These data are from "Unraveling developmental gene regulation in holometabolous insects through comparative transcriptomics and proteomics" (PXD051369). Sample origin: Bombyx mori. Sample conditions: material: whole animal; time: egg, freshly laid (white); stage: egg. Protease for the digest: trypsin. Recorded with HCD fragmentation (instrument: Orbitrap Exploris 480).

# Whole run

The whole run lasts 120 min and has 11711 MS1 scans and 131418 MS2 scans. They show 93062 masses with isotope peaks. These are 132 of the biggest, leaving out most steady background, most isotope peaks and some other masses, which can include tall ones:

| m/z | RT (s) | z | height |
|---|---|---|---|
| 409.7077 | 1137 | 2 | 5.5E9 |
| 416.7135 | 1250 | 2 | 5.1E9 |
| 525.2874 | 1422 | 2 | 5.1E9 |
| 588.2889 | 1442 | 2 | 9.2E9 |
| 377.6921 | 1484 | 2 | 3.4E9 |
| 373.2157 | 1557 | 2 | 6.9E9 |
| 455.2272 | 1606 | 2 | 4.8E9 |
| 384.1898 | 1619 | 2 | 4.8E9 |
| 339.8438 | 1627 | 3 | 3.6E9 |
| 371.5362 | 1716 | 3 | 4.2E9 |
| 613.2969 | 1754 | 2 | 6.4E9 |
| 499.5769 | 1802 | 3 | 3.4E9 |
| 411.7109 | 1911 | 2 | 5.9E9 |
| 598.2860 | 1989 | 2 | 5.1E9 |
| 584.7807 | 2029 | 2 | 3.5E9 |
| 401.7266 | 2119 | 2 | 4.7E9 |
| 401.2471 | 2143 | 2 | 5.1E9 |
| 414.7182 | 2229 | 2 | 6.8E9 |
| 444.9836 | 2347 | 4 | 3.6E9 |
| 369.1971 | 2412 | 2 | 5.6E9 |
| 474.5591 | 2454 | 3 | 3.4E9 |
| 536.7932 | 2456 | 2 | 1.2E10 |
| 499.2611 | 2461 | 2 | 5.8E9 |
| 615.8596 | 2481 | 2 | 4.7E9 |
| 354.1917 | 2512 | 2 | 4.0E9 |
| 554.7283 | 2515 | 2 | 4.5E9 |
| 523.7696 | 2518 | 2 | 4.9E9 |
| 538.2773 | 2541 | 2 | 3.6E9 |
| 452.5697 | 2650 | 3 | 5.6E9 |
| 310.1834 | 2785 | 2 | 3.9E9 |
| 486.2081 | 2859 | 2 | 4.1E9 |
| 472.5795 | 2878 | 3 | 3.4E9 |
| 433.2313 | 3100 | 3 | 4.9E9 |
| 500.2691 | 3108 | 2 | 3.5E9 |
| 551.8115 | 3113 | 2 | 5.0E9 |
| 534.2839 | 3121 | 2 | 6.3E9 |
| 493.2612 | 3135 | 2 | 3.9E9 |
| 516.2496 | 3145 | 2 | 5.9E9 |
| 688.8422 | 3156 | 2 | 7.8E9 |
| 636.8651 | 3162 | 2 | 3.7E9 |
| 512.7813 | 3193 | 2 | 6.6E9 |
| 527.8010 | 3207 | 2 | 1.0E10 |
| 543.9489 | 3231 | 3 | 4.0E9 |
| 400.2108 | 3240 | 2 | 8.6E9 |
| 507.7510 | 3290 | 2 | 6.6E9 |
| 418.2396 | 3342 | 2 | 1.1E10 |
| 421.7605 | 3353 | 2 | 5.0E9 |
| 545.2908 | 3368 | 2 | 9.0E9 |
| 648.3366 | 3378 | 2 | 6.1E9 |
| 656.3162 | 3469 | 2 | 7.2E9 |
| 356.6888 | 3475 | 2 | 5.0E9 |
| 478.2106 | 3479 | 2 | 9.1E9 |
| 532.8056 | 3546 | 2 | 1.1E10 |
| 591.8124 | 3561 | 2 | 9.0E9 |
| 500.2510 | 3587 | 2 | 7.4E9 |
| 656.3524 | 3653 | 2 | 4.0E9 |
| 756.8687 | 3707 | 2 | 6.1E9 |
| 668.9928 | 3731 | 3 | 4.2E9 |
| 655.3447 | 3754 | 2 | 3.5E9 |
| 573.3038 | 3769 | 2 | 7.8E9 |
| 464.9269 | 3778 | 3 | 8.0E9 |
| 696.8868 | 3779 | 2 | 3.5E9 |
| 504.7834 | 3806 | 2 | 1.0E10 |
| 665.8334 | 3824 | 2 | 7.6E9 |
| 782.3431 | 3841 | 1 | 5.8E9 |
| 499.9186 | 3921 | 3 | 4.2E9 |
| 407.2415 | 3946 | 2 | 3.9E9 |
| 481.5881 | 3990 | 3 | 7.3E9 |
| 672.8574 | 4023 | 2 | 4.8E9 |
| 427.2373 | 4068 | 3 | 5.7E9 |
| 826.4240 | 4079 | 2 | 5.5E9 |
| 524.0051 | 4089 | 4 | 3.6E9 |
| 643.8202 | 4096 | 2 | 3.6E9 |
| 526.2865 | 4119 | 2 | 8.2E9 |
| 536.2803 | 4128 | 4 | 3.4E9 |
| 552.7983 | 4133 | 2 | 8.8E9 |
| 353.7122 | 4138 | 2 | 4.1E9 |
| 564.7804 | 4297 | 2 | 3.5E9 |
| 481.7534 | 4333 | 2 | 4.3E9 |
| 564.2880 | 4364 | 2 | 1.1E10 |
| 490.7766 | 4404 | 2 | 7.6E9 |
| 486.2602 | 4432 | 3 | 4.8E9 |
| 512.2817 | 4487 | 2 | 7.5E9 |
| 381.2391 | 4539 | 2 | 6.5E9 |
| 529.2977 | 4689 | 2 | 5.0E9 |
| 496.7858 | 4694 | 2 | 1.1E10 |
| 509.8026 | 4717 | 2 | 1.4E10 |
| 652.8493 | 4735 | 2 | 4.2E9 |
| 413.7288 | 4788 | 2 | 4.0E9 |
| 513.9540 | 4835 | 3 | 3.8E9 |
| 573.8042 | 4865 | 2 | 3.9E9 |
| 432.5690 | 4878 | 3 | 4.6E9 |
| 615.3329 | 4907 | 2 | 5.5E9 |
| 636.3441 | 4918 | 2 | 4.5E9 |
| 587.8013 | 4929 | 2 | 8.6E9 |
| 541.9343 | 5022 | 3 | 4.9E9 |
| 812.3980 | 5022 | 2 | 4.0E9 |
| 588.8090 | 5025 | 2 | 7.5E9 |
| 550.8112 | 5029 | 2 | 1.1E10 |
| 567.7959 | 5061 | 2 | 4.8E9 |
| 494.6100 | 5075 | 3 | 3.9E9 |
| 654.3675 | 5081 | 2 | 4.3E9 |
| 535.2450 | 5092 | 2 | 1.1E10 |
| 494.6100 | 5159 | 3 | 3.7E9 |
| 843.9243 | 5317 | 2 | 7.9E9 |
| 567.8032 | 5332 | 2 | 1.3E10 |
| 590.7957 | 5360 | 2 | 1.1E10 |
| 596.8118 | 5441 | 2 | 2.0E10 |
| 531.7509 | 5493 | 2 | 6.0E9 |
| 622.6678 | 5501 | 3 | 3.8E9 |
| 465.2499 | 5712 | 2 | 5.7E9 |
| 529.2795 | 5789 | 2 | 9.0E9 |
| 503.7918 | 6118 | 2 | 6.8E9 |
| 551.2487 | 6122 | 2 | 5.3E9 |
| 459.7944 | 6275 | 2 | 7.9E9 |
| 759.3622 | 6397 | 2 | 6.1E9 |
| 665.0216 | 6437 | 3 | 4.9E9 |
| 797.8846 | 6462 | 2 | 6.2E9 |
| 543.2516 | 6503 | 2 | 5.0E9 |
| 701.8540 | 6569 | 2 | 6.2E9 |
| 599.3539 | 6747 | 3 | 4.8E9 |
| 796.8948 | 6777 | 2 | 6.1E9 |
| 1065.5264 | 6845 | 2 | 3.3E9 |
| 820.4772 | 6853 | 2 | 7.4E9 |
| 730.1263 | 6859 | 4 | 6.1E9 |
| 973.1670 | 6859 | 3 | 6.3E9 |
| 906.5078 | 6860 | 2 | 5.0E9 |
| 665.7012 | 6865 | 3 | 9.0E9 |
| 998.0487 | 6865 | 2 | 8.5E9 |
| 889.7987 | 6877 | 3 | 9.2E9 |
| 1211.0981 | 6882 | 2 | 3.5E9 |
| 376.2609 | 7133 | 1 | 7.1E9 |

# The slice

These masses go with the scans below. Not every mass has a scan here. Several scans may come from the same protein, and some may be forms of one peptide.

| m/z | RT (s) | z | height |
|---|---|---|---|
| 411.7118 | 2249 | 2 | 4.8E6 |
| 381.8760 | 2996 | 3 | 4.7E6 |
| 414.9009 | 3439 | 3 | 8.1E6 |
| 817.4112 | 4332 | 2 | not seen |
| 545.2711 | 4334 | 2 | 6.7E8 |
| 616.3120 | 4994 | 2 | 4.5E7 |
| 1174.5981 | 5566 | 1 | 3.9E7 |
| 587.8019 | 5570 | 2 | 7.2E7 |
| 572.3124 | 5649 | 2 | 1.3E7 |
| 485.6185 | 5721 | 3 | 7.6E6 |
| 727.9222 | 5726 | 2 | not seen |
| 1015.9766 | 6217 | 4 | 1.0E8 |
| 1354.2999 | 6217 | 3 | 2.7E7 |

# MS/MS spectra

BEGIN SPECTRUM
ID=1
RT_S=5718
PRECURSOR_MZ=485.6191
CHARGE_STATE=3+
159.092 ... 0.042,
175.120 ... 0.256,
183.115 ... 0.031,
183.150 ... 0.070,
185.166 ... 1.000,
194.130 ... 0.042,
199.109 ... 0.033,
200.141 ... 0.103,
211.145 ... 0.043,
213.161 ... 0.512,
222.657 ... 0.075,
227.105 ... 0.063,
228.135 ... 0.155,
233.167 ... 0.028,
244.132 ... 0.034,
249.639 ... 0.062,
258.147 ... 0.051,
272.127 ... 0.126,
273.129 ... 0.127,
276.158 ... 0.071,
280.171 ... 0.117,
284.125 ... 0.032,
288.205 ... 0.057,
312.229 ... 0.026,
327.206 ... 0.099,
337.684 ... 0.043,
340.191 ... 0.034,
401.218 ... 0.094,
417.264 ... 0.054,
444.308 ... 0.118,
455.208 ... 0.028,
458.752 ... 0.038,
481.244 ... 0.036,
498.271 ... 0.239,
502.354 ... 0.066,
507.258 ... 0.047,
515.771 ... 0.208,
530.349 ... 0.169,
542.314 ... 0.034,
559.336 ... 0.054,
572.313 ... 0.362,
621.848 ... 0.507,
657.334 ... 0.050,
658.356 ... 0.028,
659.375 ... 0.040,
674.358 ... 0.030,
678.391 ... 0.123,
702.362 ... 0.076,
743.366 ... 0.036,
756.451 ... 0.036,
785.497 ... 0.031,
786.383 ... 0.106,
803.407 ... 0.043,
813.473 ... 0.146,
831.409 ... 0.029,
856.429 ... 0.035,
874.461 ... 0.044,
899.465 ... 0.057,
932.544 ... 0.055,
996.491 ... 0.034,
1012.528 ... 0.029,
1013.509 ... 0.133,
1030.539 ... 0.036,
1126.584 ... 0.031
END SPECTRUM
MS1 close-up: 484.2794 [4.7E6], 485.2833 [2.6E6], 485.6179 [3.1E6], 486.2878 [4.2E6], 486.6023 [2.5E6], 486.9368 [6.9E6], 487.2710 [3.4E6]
Explained peaks:
mz,ion
175.120,y1
288.205,y2
444.308,y3
222.657,y3^2
559.336,y4
280.171,y4^2
674.358,y5
337.684,y5^2
803.407,y6
458.752,y7^2
1030.539,y8
515.771,y8^2
572.313,y9^2
621.848,y10^2
678.391,y11^2
213.161,b2
312.229,b3
542.314,y4-NH3
657.334,y5-NH3
786.383,y6-NH3
899.465,y7-NH3
1012.528,y8-H2O
1013.509,y8-NH3
507.258,y8-NH3^2
1126.584,y9-NH3
185.166,a2
200.141,internal IN-CO
228.135,internal IN
327.206,internal VIN
Best candidate: VLVINIEDDRIR
Conf.: very high, 99%
Source protein: Vitellogenin (VG, Q27309)

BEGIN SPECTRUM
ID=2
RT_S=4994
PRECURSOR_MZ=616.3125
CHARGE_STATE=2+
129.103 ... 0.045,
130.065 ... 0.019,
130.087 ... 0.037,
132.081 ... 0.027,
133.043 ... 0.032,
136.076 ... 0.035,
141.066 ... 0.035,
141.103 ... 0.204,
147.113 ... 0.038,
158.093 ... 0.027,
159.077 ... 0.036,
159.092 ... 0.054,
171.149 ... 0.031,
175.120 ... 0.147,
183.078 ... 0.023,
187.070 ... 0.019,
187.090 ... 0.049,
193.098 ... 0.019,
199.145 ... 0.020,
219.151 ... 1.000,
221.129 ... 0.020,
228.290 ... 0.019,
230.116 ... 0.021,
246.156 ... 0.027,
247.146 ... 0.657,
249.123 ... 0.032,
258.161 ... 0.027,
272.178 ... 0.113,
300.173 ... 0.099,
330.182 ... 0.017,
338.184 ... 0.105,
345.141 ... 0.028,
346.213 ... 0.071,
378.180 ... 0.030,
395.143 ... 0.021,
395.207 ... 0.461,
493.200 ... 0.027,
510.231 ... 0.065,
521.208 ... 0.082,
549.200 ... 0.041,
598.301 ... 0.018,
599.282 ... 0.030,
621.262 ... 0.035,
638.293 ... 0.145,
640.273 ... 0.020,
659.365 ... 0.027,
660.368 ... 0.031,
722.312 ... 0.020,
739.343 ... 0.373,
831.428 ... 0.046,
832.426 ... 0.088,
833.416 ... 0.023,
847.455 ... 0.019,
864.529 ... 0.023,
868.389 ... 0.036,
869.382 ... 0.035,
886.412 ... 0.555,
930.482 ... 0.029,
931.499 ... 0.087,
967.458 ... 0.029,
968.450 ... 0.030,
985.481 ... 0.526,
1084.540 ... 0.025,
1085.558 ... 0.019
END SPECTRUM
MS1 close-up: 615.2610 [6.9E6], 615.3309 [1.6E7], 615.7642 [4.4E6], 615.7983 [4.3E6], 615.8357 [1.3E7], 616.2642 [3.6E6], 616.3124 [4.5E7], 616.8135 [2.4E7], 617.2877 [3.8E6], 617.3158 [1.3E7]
Explained peaks:
mz,ion
175.120,y1
338.184,y2
510.231,y3
638.293,y4
739.343,y5
886.412,y6
985.481,y7
1084.540,y8
247.146,b2
346.213,b3
158.093,y1-NH3
621.262,y4-NH3
722.312,y5-NH3
869.382,y6-NH3
968.450,y7-NH3
219.151,a2
171.149,internal VV-CO
199.145,internal VV
221.129,internal FT-CO
230.116,internal TQ
249.123,internal FT
136.076,imm(Y)
Best candidate: FVVFTQD[Carbamidomethyl]YR
Conf.: very low, 30%
Source protein: Vitellogenin (VG, Q27309), if the peptide is right

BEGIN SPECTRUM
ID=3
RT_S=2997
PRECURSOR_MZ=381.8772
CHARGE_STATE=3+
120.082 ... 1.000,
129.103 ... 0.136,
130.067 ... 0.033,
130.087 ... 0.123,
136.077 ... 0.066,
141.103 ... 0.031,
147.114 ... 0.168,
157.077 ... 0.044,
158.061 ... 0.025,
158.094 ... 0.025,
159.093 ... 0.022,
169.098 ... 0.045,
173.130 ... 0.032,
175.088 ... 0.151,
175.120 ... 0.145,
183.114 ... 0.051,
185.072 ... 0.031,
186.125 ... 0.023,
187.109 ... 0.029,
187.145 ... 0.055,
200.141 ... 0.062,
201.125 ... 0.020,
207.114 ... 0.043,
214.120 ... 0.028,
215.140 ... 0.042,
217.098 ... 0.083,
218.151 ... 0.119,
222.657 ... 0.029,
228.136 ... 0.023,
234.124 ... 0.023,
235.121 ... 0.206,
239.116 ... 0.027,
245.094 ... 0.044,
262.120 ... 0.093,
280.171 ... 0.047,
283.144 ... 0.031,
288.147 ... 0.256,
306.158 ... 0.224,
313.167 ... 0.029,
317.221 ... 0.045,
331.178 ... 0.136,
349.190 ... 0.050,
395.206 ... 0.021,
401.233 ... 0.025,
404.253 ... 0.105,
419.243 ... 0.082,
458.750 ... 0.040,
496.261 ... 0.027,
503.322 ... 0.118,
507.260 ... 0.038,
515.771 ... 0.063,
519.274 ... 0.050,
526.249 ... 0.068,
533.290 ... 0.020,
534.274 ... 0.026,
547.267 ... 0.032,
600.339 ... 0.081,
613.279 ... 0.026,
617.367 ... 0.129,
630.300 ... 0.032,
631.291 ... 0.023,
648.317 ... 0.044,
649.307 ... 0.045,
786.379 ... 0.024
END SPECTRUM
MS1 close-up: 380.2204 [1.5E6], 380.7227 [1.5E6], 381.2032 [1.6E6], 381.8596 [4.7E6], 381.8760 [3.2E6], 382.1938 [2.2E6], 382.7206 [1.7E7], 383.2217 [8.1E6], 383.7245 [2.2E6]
Compared with scan 1, the neutral mass is about 311.23 Da lighter. The peaks in common include scan 1's y1, y3^2, y4^2, y7^2 and y8^2.
Explained peaks:
mz,ion
175.120,y1
222.657,y3^2
280.171,y4^2
458.750,y7^2
515.771,y8^2
228.136,b2
158.094,y1-NH3
786.379,y6-NH3
507.260,y8-NH3^2
200.141,a2
Best candidate: INIEDDRIR
Conf.: moderate, 70%
Source protein: Vitellogenin (VG, Q27309), if the peptide is right

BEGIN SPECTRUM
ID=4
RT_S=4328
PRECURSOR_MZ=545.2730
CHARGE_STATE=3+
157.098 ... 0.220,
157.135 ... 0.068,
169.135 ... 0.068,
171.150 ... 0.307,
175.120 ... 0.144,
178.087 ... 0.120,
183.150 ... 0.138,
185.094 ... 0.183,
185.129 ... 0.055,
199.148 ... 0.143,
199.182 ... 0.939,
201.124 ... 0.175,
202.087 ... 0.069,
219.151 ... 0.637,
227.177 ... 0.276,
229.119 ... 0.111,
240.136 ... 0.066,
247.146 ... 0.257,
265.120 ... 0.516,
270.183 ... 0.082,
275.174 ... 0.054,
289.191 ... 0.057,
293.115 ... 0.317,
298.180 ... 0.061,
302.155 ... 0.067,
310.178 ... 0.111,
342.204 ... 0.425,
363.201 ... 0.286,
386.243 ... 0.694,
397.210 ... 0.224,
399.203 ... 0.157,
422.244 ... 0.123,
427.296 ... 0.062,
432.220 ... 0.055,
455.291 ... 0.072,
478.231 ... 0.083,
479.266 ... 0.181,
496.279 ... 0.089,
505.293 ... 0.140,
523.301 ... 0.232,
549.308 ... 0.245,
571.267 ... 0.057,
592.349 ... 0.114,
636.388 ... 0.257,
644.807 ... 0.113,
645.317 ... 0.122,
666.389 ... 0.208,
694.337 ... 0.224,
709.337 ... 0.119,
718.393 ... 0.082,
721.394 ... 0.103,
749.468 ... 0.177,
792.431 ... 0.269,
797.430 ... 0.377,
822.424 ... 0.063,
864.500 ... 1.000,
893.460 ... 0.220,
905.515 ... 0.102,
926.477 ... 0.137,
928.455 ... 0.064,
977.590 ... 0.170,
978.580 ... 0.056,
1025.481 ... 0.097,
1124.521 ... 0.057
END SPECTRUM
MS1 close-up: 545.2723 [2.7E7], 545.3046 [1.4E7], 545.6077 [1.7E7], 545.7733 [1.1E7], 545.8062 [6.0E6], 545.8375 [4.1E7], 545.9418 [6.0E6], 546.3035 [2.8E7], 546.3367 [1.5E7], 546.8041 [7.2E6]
Explained peaks:
mz,ion
175.120,y1
363.201,y3
478.231,y4
399.203,y6^2
571.267,y9^2
644.807,y10^2
694.337,y11^2
247.146,b2
1124.521,y9-NH3
219.151,a2
Best candidate: FVVFTQDYRN[Deamidated]STR
Conf.: high, 90%
Source protein: Vitellogenin (VG, Q27309)

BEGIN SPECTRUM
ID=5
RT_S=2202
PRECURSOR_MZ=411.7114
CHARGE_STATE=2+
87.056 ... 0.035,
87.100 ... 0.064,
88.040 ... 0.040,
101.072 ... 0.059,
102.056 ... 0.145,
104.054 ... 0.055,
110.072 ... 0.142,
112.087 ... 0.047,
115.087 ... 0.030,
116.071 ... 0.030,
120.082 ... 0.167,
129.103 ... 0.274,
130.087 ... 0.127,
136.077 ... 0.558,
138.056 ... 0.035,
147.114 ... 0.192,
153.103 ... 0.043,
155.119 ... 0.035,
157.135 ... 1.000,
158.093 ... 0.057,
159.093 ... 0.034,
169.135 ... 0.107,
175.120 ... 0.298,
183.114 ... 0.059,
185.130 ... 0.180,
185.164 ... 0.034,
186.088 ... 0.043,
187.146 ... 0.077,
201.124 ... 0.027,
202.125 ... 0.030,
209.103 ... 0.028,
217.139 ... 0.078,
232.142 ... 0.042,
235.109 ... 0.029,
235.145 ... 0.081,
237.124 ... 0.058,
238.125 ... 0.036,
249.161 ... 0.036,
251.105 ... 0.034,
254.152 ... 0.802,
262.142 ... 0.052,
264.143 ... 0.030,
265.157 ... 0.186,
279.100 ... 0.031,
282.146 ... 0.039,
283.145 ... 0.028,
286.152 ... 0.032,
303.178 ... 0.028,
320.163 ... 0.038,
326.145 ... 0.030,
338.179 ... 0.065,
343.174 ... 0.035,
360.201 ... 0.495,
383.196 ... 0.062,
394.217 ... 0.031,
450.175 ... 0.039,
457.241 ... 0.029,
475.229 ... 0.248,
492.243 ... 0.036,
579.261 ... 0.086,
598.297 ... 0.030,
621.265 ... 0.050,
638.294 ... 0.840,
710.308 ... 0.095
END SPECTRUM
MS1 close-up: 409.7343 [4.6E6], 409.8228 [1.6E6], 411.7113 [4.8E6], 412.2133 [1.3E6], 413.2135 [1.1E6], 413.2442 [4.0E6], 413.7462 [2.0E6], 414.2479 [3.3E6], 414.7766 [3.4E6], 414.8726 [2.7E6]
Explained peaks:
mz,ion
175.120,y1
303.178,y2
360.201,y3
475.229,y4
638.294,y5
185.130,b2
158.093,y1-NH3
286.152,y2-NH3
343.174,y3-NH3
621.265,y5-NH3
157.135,a2
186.088,internal GQ
251.105,internal YD-CO
279.100,internal YD
88.040,imm(D)
101.072,imm(Q)
112.087,imm(R-NH3)
136.077,imm(Y)
Best candidate: AIYDGQR
Conf.: very high, 99%
Source protein: Vitellogenin (VG, Q27309)

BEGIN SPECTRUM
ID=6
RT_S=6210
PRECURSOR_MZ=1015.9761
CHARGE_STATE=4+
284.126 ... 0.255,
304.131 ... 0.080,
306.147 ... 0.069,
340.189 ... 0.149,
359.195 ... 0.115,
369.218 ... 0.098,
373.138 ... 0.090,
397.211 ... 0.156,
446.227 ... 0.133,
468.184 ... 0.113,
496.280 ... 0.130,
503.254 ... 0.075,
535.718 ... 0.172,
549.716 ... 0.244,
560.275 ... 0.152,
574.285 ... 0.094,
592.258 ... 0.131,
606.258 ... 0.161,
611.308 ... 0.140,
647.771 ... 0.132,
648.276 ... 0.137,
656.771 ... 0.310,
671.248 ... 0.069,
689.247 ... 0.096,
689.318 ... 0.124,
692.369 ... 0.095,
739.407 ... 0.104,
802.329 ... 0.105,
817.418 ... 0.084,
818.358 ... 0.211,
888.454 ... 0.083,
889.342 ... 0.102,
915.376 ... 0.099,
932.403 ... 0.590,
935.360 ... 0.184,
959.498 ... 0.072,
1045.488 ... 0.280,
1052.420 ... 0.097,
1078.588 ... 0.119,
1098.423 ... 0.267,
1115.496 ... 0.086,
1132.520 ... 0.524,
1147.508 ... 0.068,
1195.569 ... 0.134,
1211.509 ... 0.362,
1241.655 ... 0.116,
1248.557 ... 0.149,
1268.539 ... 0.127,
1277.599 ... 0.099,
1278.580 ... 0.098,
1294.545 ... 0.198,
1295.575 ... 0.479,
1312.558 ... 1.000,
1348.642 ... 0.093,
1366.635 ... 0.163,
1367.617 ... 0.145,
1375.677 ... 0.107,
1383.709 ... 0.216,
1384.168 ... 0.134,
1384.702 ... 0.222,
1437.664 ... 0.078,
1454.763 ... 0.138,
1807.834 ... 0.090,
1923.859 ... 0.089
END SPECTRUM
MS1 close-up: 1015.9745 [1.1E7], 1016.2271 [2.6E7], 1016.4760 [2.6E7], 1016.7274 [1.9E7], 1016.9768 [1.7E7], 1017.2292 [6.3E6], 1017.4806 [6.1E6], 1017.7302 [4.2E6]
Explained peaks:
mz,ion
359.195,y3
446.227,y4
560.275,y5
689.318,y6
818.358,y7
932.403,y8
1045.488,y9
1132.520,y10
1295.575,y11
1437.664,y13
935.360,b8
468.184,b8^2
1098.423,b9
549.716,b9^2
1211.509,b10
606.258,b10^2
1312.558,b11
1807.834,b16
1195.569,b21^2
915.376,y8-NH3
1115.496,y10-NH3
1147.508,b10-CH4SO
1248.557,b11-CH4SO
1294.545,b11-H2O
647.771,b11-H2O^2
284.126,internal PEG
306.147,internal YAA
340.189,internal PEL
373.138,internal NEE
397.211,internal PEGL
496.280,internal PEGLV
503.254,internal PELY
611.308,internal PEGLVD
648.276,b11-H2O^2 iso1
Best candidate: M[Oxidation]SGEQRDDYLTPEGLVDKPELYAAAYSLNEENSDPK
Conf.: high, 90%
Source protein: Vitellogenin (VG, Q27309)

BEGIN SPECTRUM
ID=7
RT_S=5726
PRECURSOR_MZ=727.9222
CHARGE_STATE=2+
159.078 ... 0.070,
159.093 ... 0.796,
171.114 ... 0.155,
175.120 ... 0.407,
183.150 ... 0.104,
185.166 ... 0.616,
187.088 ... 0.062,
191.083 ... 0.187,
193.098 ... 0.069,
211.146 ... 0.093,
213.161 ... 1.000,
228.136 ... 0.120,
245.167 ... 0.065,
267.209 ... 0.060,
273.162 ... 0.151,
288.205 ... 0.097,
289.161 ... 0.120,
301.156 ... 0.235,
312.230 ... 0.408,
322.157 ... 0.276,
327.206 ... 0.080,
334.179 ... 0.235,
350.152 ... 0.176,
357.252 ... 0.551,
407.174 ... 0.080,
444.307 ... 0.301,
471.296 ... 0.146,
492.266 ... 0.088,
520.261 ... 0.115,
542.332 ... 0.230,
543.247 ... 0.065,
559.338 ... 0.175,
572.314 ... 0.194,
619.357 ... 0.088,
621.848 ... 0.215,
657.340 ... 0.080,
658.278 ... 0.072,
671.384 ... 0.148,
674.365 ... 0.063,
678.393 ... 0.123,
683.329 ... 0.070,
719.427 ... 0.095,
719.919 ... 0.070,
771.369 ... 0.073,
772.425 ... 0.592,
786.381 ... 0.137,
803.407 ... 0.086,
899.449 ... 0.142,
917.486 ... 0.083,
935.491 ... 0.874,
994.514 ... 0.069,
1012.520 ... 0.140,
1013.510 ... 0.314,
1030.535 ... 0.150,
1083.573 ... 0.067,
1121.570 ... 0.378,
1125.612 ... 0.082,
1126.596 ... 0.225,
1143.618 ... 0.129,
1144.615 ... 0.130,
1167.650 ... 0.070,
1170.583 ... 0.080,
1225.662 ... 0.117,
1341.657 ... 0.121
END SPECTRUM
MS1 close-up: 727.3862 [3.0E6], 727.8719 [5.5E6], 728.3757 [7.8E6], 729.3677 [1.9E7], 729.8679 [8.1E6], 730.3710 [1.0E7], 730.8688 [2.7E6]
Same neutral mass as scan 1, in a different charge state and at about the same time. Recurring here: that scan's y3, y4, y5, y6, y8, y9^2, y10^2 and y11^2.
Explained peaks:
mz,ion
175.120,y1
288.205,y2
444.307,y3
559.338,y4
674.365,y5
803.407,y6
1030.535,y8
1143.618,y9
572.314,y9^2
621.848,y10^2
678.393,y11^2
213.161,b2
312.230,b3
1167.650,b10
657.340,y5-NH3
786.381,y6-NH3
1012.520,y8-H2O
1013.510,y8-NH3
1125.612,y9-H2O
1126.596,y9-NH3
1225.662,y10-NH3
994.514,b9-NH3
185.166,a2
228.136,internal IN
327.206,internal VIN
1144.615,y9 iso1
Best candidate: VLVINIEDDRIR
Conf.: very high, 99%
Source protein: Vitellogenin (VG, Q27309)

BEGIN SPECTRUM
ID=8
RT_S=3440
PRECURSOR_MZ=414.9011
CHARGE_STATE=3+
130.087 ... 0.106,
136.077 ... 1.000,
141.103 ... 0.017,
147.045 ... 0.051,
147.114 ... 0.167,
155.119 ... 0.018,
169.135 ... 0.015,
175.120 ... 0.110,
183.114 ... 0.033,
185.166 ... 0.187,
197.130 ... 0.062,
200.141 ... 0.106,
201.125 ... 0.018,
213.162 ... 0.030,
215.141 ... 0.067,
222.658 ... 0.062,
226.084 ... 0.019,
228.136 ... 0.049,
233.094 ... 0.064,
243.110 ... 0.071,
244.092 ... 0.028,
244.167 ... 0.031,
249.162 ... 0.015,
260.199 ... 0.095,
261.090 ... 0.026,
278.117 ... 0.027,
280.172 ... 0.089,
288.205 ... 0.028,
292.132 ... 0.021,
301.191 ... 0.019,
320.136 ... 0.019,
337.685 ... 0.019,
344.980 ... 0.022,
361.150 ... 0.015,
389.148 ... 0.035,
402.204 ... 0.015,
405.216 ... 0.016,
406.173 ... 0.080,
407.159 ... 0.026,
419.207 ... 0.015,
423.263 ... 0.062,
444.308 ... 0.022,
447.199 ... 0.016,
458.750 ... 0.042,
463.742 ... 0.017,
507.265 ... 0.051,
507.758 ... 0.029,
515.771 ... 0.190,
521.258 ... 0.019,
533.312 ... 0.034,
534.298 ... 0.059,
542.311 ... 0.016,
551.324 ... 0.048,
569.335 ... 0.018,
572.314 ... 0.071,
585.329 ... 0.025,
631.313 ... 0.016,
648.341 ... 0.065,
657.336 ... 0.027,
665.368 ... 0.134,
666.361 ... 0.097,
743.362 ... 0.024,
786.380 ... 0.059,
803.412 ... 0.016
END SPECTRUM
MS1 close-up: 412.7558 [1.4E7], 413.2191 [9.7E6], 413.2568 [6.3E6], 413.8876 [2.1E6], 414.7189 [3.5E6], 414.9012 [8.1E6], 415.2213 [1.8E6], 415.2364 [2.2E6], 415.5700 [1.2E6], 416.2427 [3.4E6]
Against scan 7, this peptide measures about 212.15 Da lighter. Shared peaks include scan 7's b2, y1, y2, y3, y6 and y9^2. Shifted by that mass, divided by the ion's charge: scan 7's y10^2 to 515.771 (y8^2 here).
Explained peaks:
mz,ion
175.120,y1
288.205,y2
444.308,y3
222.658,y3^2
280.172,y4^2
337.685,y5^2
803.412,y6
402.204,y6^2
458.750,y7^2
515.771,y8^2
572.314,y9^2
213.162,b2
569.335,b5
542.311,y4-NH3
657.336,y5-NH3
786.380,y6-NH3
423.263,b4-NH3
551.324,b5-H2O
185.166,a2
Best candidate: VINIEDDRIR
Conf.: very high, 99%
Source protein: Vitellogenin (VG, Q27309)

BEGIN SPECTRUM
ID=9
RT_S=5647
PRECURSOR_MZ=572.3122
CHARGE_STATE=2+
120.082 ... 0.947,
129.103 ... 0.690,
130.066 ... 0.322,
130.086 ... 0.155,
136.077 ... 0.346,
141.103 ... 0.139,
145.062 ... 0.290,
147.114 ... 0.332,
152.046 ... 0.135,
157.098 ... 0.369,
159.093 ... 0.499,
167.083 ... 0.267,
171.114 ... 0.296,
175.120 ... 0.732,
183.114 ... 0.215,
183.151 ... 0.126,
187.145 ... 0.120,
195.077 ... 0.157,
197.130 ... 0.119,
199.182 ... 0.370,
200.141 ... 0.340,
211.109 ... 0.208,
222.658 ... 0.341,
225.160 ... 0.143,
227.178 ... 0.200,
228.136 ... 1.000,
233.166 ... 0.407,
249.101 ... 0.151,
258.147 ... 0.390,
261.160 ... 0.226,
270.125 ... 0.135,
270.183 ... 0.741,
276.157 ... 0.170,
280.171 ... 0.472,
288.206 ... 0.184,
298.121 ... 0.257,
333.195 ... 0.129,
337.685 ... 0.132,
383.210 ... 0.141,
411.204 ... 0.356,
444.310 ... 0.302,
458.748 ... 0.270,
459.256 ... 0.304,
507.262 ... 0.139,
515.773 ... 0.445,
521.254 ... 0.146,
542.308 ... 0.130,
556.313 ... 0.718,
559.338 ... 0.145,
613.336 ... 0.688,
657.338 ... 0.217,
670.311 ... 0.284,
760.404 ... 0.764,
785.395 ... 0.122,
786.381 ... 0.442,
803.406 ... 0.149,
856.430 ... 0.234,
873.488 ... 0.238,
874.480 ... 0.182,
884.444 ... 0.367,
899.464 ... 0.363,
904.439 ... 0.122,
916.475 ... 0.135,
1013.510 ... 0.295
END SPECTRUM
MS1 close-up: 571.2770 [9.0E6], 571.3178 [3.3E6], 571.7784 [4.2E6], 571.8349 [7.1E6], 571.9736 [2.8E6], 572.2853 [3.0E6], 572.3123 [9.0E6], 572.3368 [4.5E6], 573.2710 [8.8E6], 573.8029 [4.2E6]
Compared with scan 8, the neutral mass is about 99.07 Da lighter. The peaks in common include scan 8's y1, y2, y3, y4^2, y5^2, y6, y7^2 and y8^2.
Explained peaks:
mz,ion
175.120,y1
288.206,y2
444.310,y3
559.338,y4
280.171,y4^2
337.685,y5^2
803.406,y6
458.748,y7^2
515.773,y8^2
228.136,b2
856.430,b7
542.308,y4-NH3
657.338,y5-NH3
785.395,y6-H2O
786.381,y6-NH3
899.464,y7-NH3
1013.510,y8-NH3
507.262,y8-NH3^2
211.109,b2-NH3
200.141,a2
Best candidate: INIEDDRIR
Conf.: very high, 99%
Source protein: Vitellogenin (VG, Q27309)

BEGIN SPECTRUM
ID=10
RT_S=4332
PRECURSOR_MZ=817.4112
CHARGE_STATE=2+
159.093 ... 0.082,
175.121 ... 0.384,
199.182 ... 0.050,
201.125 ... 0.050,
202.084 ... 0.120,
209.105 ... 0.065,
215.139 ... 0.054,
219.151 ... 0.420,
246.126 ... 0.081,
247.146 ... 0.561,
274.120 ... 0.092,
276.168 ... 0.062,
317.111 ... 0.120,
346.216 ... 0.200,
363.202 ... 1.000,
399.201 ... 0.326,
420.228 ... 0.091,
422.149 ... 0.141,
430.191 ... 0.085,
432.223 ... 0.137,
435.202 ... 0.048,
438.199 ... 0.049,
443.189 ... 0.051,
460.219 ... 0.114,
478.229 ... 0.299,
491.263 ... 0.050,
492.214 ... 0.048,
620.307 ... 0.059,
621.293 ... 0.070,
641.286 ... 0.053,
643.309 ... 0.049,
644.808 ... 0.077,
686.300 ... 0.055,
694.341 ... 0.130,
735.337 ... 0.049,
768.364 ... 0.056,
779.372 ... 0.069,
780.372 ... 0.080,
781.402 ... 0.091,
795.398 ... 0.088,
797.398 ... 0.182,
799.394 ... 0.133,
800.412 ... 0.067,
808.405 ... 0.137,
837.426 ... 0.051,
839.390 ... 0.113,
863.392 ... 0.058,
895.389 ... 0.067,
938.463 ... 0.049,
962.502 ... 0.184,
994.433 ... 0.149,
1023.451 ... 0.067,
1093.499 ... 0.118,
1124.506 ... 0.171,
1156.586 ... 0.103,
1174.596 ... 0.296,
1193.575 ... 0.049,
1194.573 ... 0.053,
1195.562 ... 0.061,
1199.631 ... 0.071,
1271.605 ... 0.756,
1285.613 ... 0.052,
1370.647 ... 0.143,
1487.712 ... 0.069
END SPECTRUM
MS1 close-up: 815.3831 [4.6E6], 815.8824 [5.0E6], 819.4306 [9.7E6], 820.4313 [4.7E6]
Same neutral mass as scan 4, in a different charge state and at about the same time. The peaks in common include scan 4's b2, y1, y3, y4, y6^2, y10^2 and y11^2.
Explained peaks:
mz,ion
175.121,y1
276.168,y2
363.202,y3
478.229,y4
797.398,y6
399.201,y6^2
644.808,y10^2
694.341,y11^2
247.146,b2
346.216,b3
837.426,b7
1156.586,b9
1271.605,b10
460.219,y4-H2O
780.372,y6-NH3
895.389,y7-NH3
1023.451,y8-NH3
1124.506,y9-NH3
1370.647,y11-NH3
219.151,a2
808.405,parent-H2O^2
435.202,internal DYR
492.214,internal FTQD
Best candidate: FVVFTQDYRN[Deamidated]STR
Conf.: very high, 99%
Source protein: Vitellogenin (VG, Q27309)

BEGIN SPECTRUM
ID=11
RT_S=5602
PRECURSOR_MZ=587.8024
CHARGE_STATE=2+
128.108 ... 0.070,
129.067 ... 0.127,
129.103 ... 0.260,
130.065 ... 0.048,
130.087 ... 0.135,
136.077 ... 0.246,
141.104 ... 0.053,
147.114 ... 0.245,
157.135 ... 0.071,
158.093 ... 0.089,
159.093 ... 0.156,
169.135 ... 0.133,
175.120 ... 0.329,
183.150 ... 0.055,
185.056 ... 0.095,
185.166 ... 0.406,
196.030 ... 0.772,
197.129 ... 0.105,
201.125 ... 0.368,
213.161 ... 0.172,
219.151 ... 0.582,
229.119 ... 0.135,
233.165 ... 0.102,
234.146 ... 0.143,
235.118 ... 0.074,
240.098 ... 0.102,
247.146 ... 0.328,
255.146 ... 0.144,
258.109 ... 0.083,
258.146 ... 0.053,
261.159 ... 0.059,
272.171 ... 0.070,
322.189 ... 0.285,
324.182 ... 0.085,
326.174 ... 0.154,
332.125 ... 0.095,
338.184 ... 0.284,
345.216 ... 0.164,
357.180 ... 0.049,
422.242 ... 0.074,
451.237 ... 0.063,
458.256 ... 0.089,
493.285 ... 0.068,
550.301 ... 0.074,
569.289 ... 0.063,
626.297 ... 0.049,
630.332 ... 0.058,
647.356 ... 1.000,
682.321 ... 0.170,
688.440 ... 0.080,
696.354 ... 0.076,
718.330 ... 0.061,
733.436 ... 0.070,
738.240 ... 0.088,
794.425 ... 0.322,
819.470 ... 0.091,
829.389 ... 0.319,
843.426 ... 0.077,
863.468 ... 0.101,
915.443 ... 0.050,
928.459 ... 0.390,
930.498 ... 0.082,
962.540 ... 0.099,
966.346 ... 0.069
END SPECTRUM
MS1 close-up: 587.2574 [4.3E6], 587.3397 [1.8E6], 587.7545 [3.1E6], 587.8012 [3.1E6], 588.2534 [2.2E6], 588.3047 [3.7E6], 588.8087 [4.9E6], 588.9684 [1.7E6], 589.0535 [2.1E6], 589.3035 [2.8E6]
Against scan 10, this peptide measures about 459.22 Da lighter. The peaks in common include scan 10's b2 and y1. Moved by the same mass: that scan's y6 to 338.184 (y2 here).
Explained peaks:
mz,ion
175.120,y1
338.184,y2
682.321,y5
829.389,y6
928.459,y7
247.146,b2
493.285,b4
158.093,y1-NH3
219.151,a2
136.077,imm(Y)
Best candidate: FVVFTQDYR
Conf.: very high, 99%
Source protein: Vitellogenin (VG, Q27309)

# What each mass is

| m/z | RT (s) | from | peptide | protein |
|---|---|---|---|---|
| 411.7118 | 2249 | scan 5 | AIYDGQR | VG |
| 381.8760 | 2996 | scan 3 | INIEDDRIR (uncertain) | VG, if the peptide is right |
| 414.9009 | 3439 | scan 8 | VINIEDDRIR | VG |
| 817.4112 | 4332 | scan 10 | FVVFTQDYRN[Deamidated]STR | VG |
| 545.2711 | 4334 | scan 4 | FVVFTQDYRN[Deamidated]STR | VG |
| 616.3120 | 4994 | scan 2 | FVVFTQD[Carbamidomethyl]YR (only a guess) | VG, if the peptide is right |
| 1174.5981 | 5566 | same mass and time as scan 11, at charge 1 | FVVFTQDYR | VG |
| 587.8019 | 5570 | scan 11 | FVVFTQDYR | VG |
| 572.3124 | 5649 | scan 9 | INIEDDRIR | VG |
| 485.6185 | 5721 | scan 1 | VLVINIEDDRIR | VG |
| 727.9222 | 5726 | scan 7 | VLVINIEDDRIR | VG |
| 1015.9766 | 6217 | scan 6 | M[Oxidation]SGEQRDDYLTPEGLVDKPELYAAAYSLNEENSDPK | VG |
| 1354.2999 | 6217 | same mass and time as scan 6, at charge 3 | M[Oxidation]SGEQRDDYLTPEGLVDKPELYAAAYSLNEENSDPK | VG |

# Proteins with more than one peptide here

- Scans 1, 4, 5, 6, 7, 8, 9, 10 and 11: 7 peptides of Vitellogenin (VG, Q27309). These scans cover residues 1568-1599 and 1605-1640 of its 1782 residues. Scans 2 and 3 may belong here too.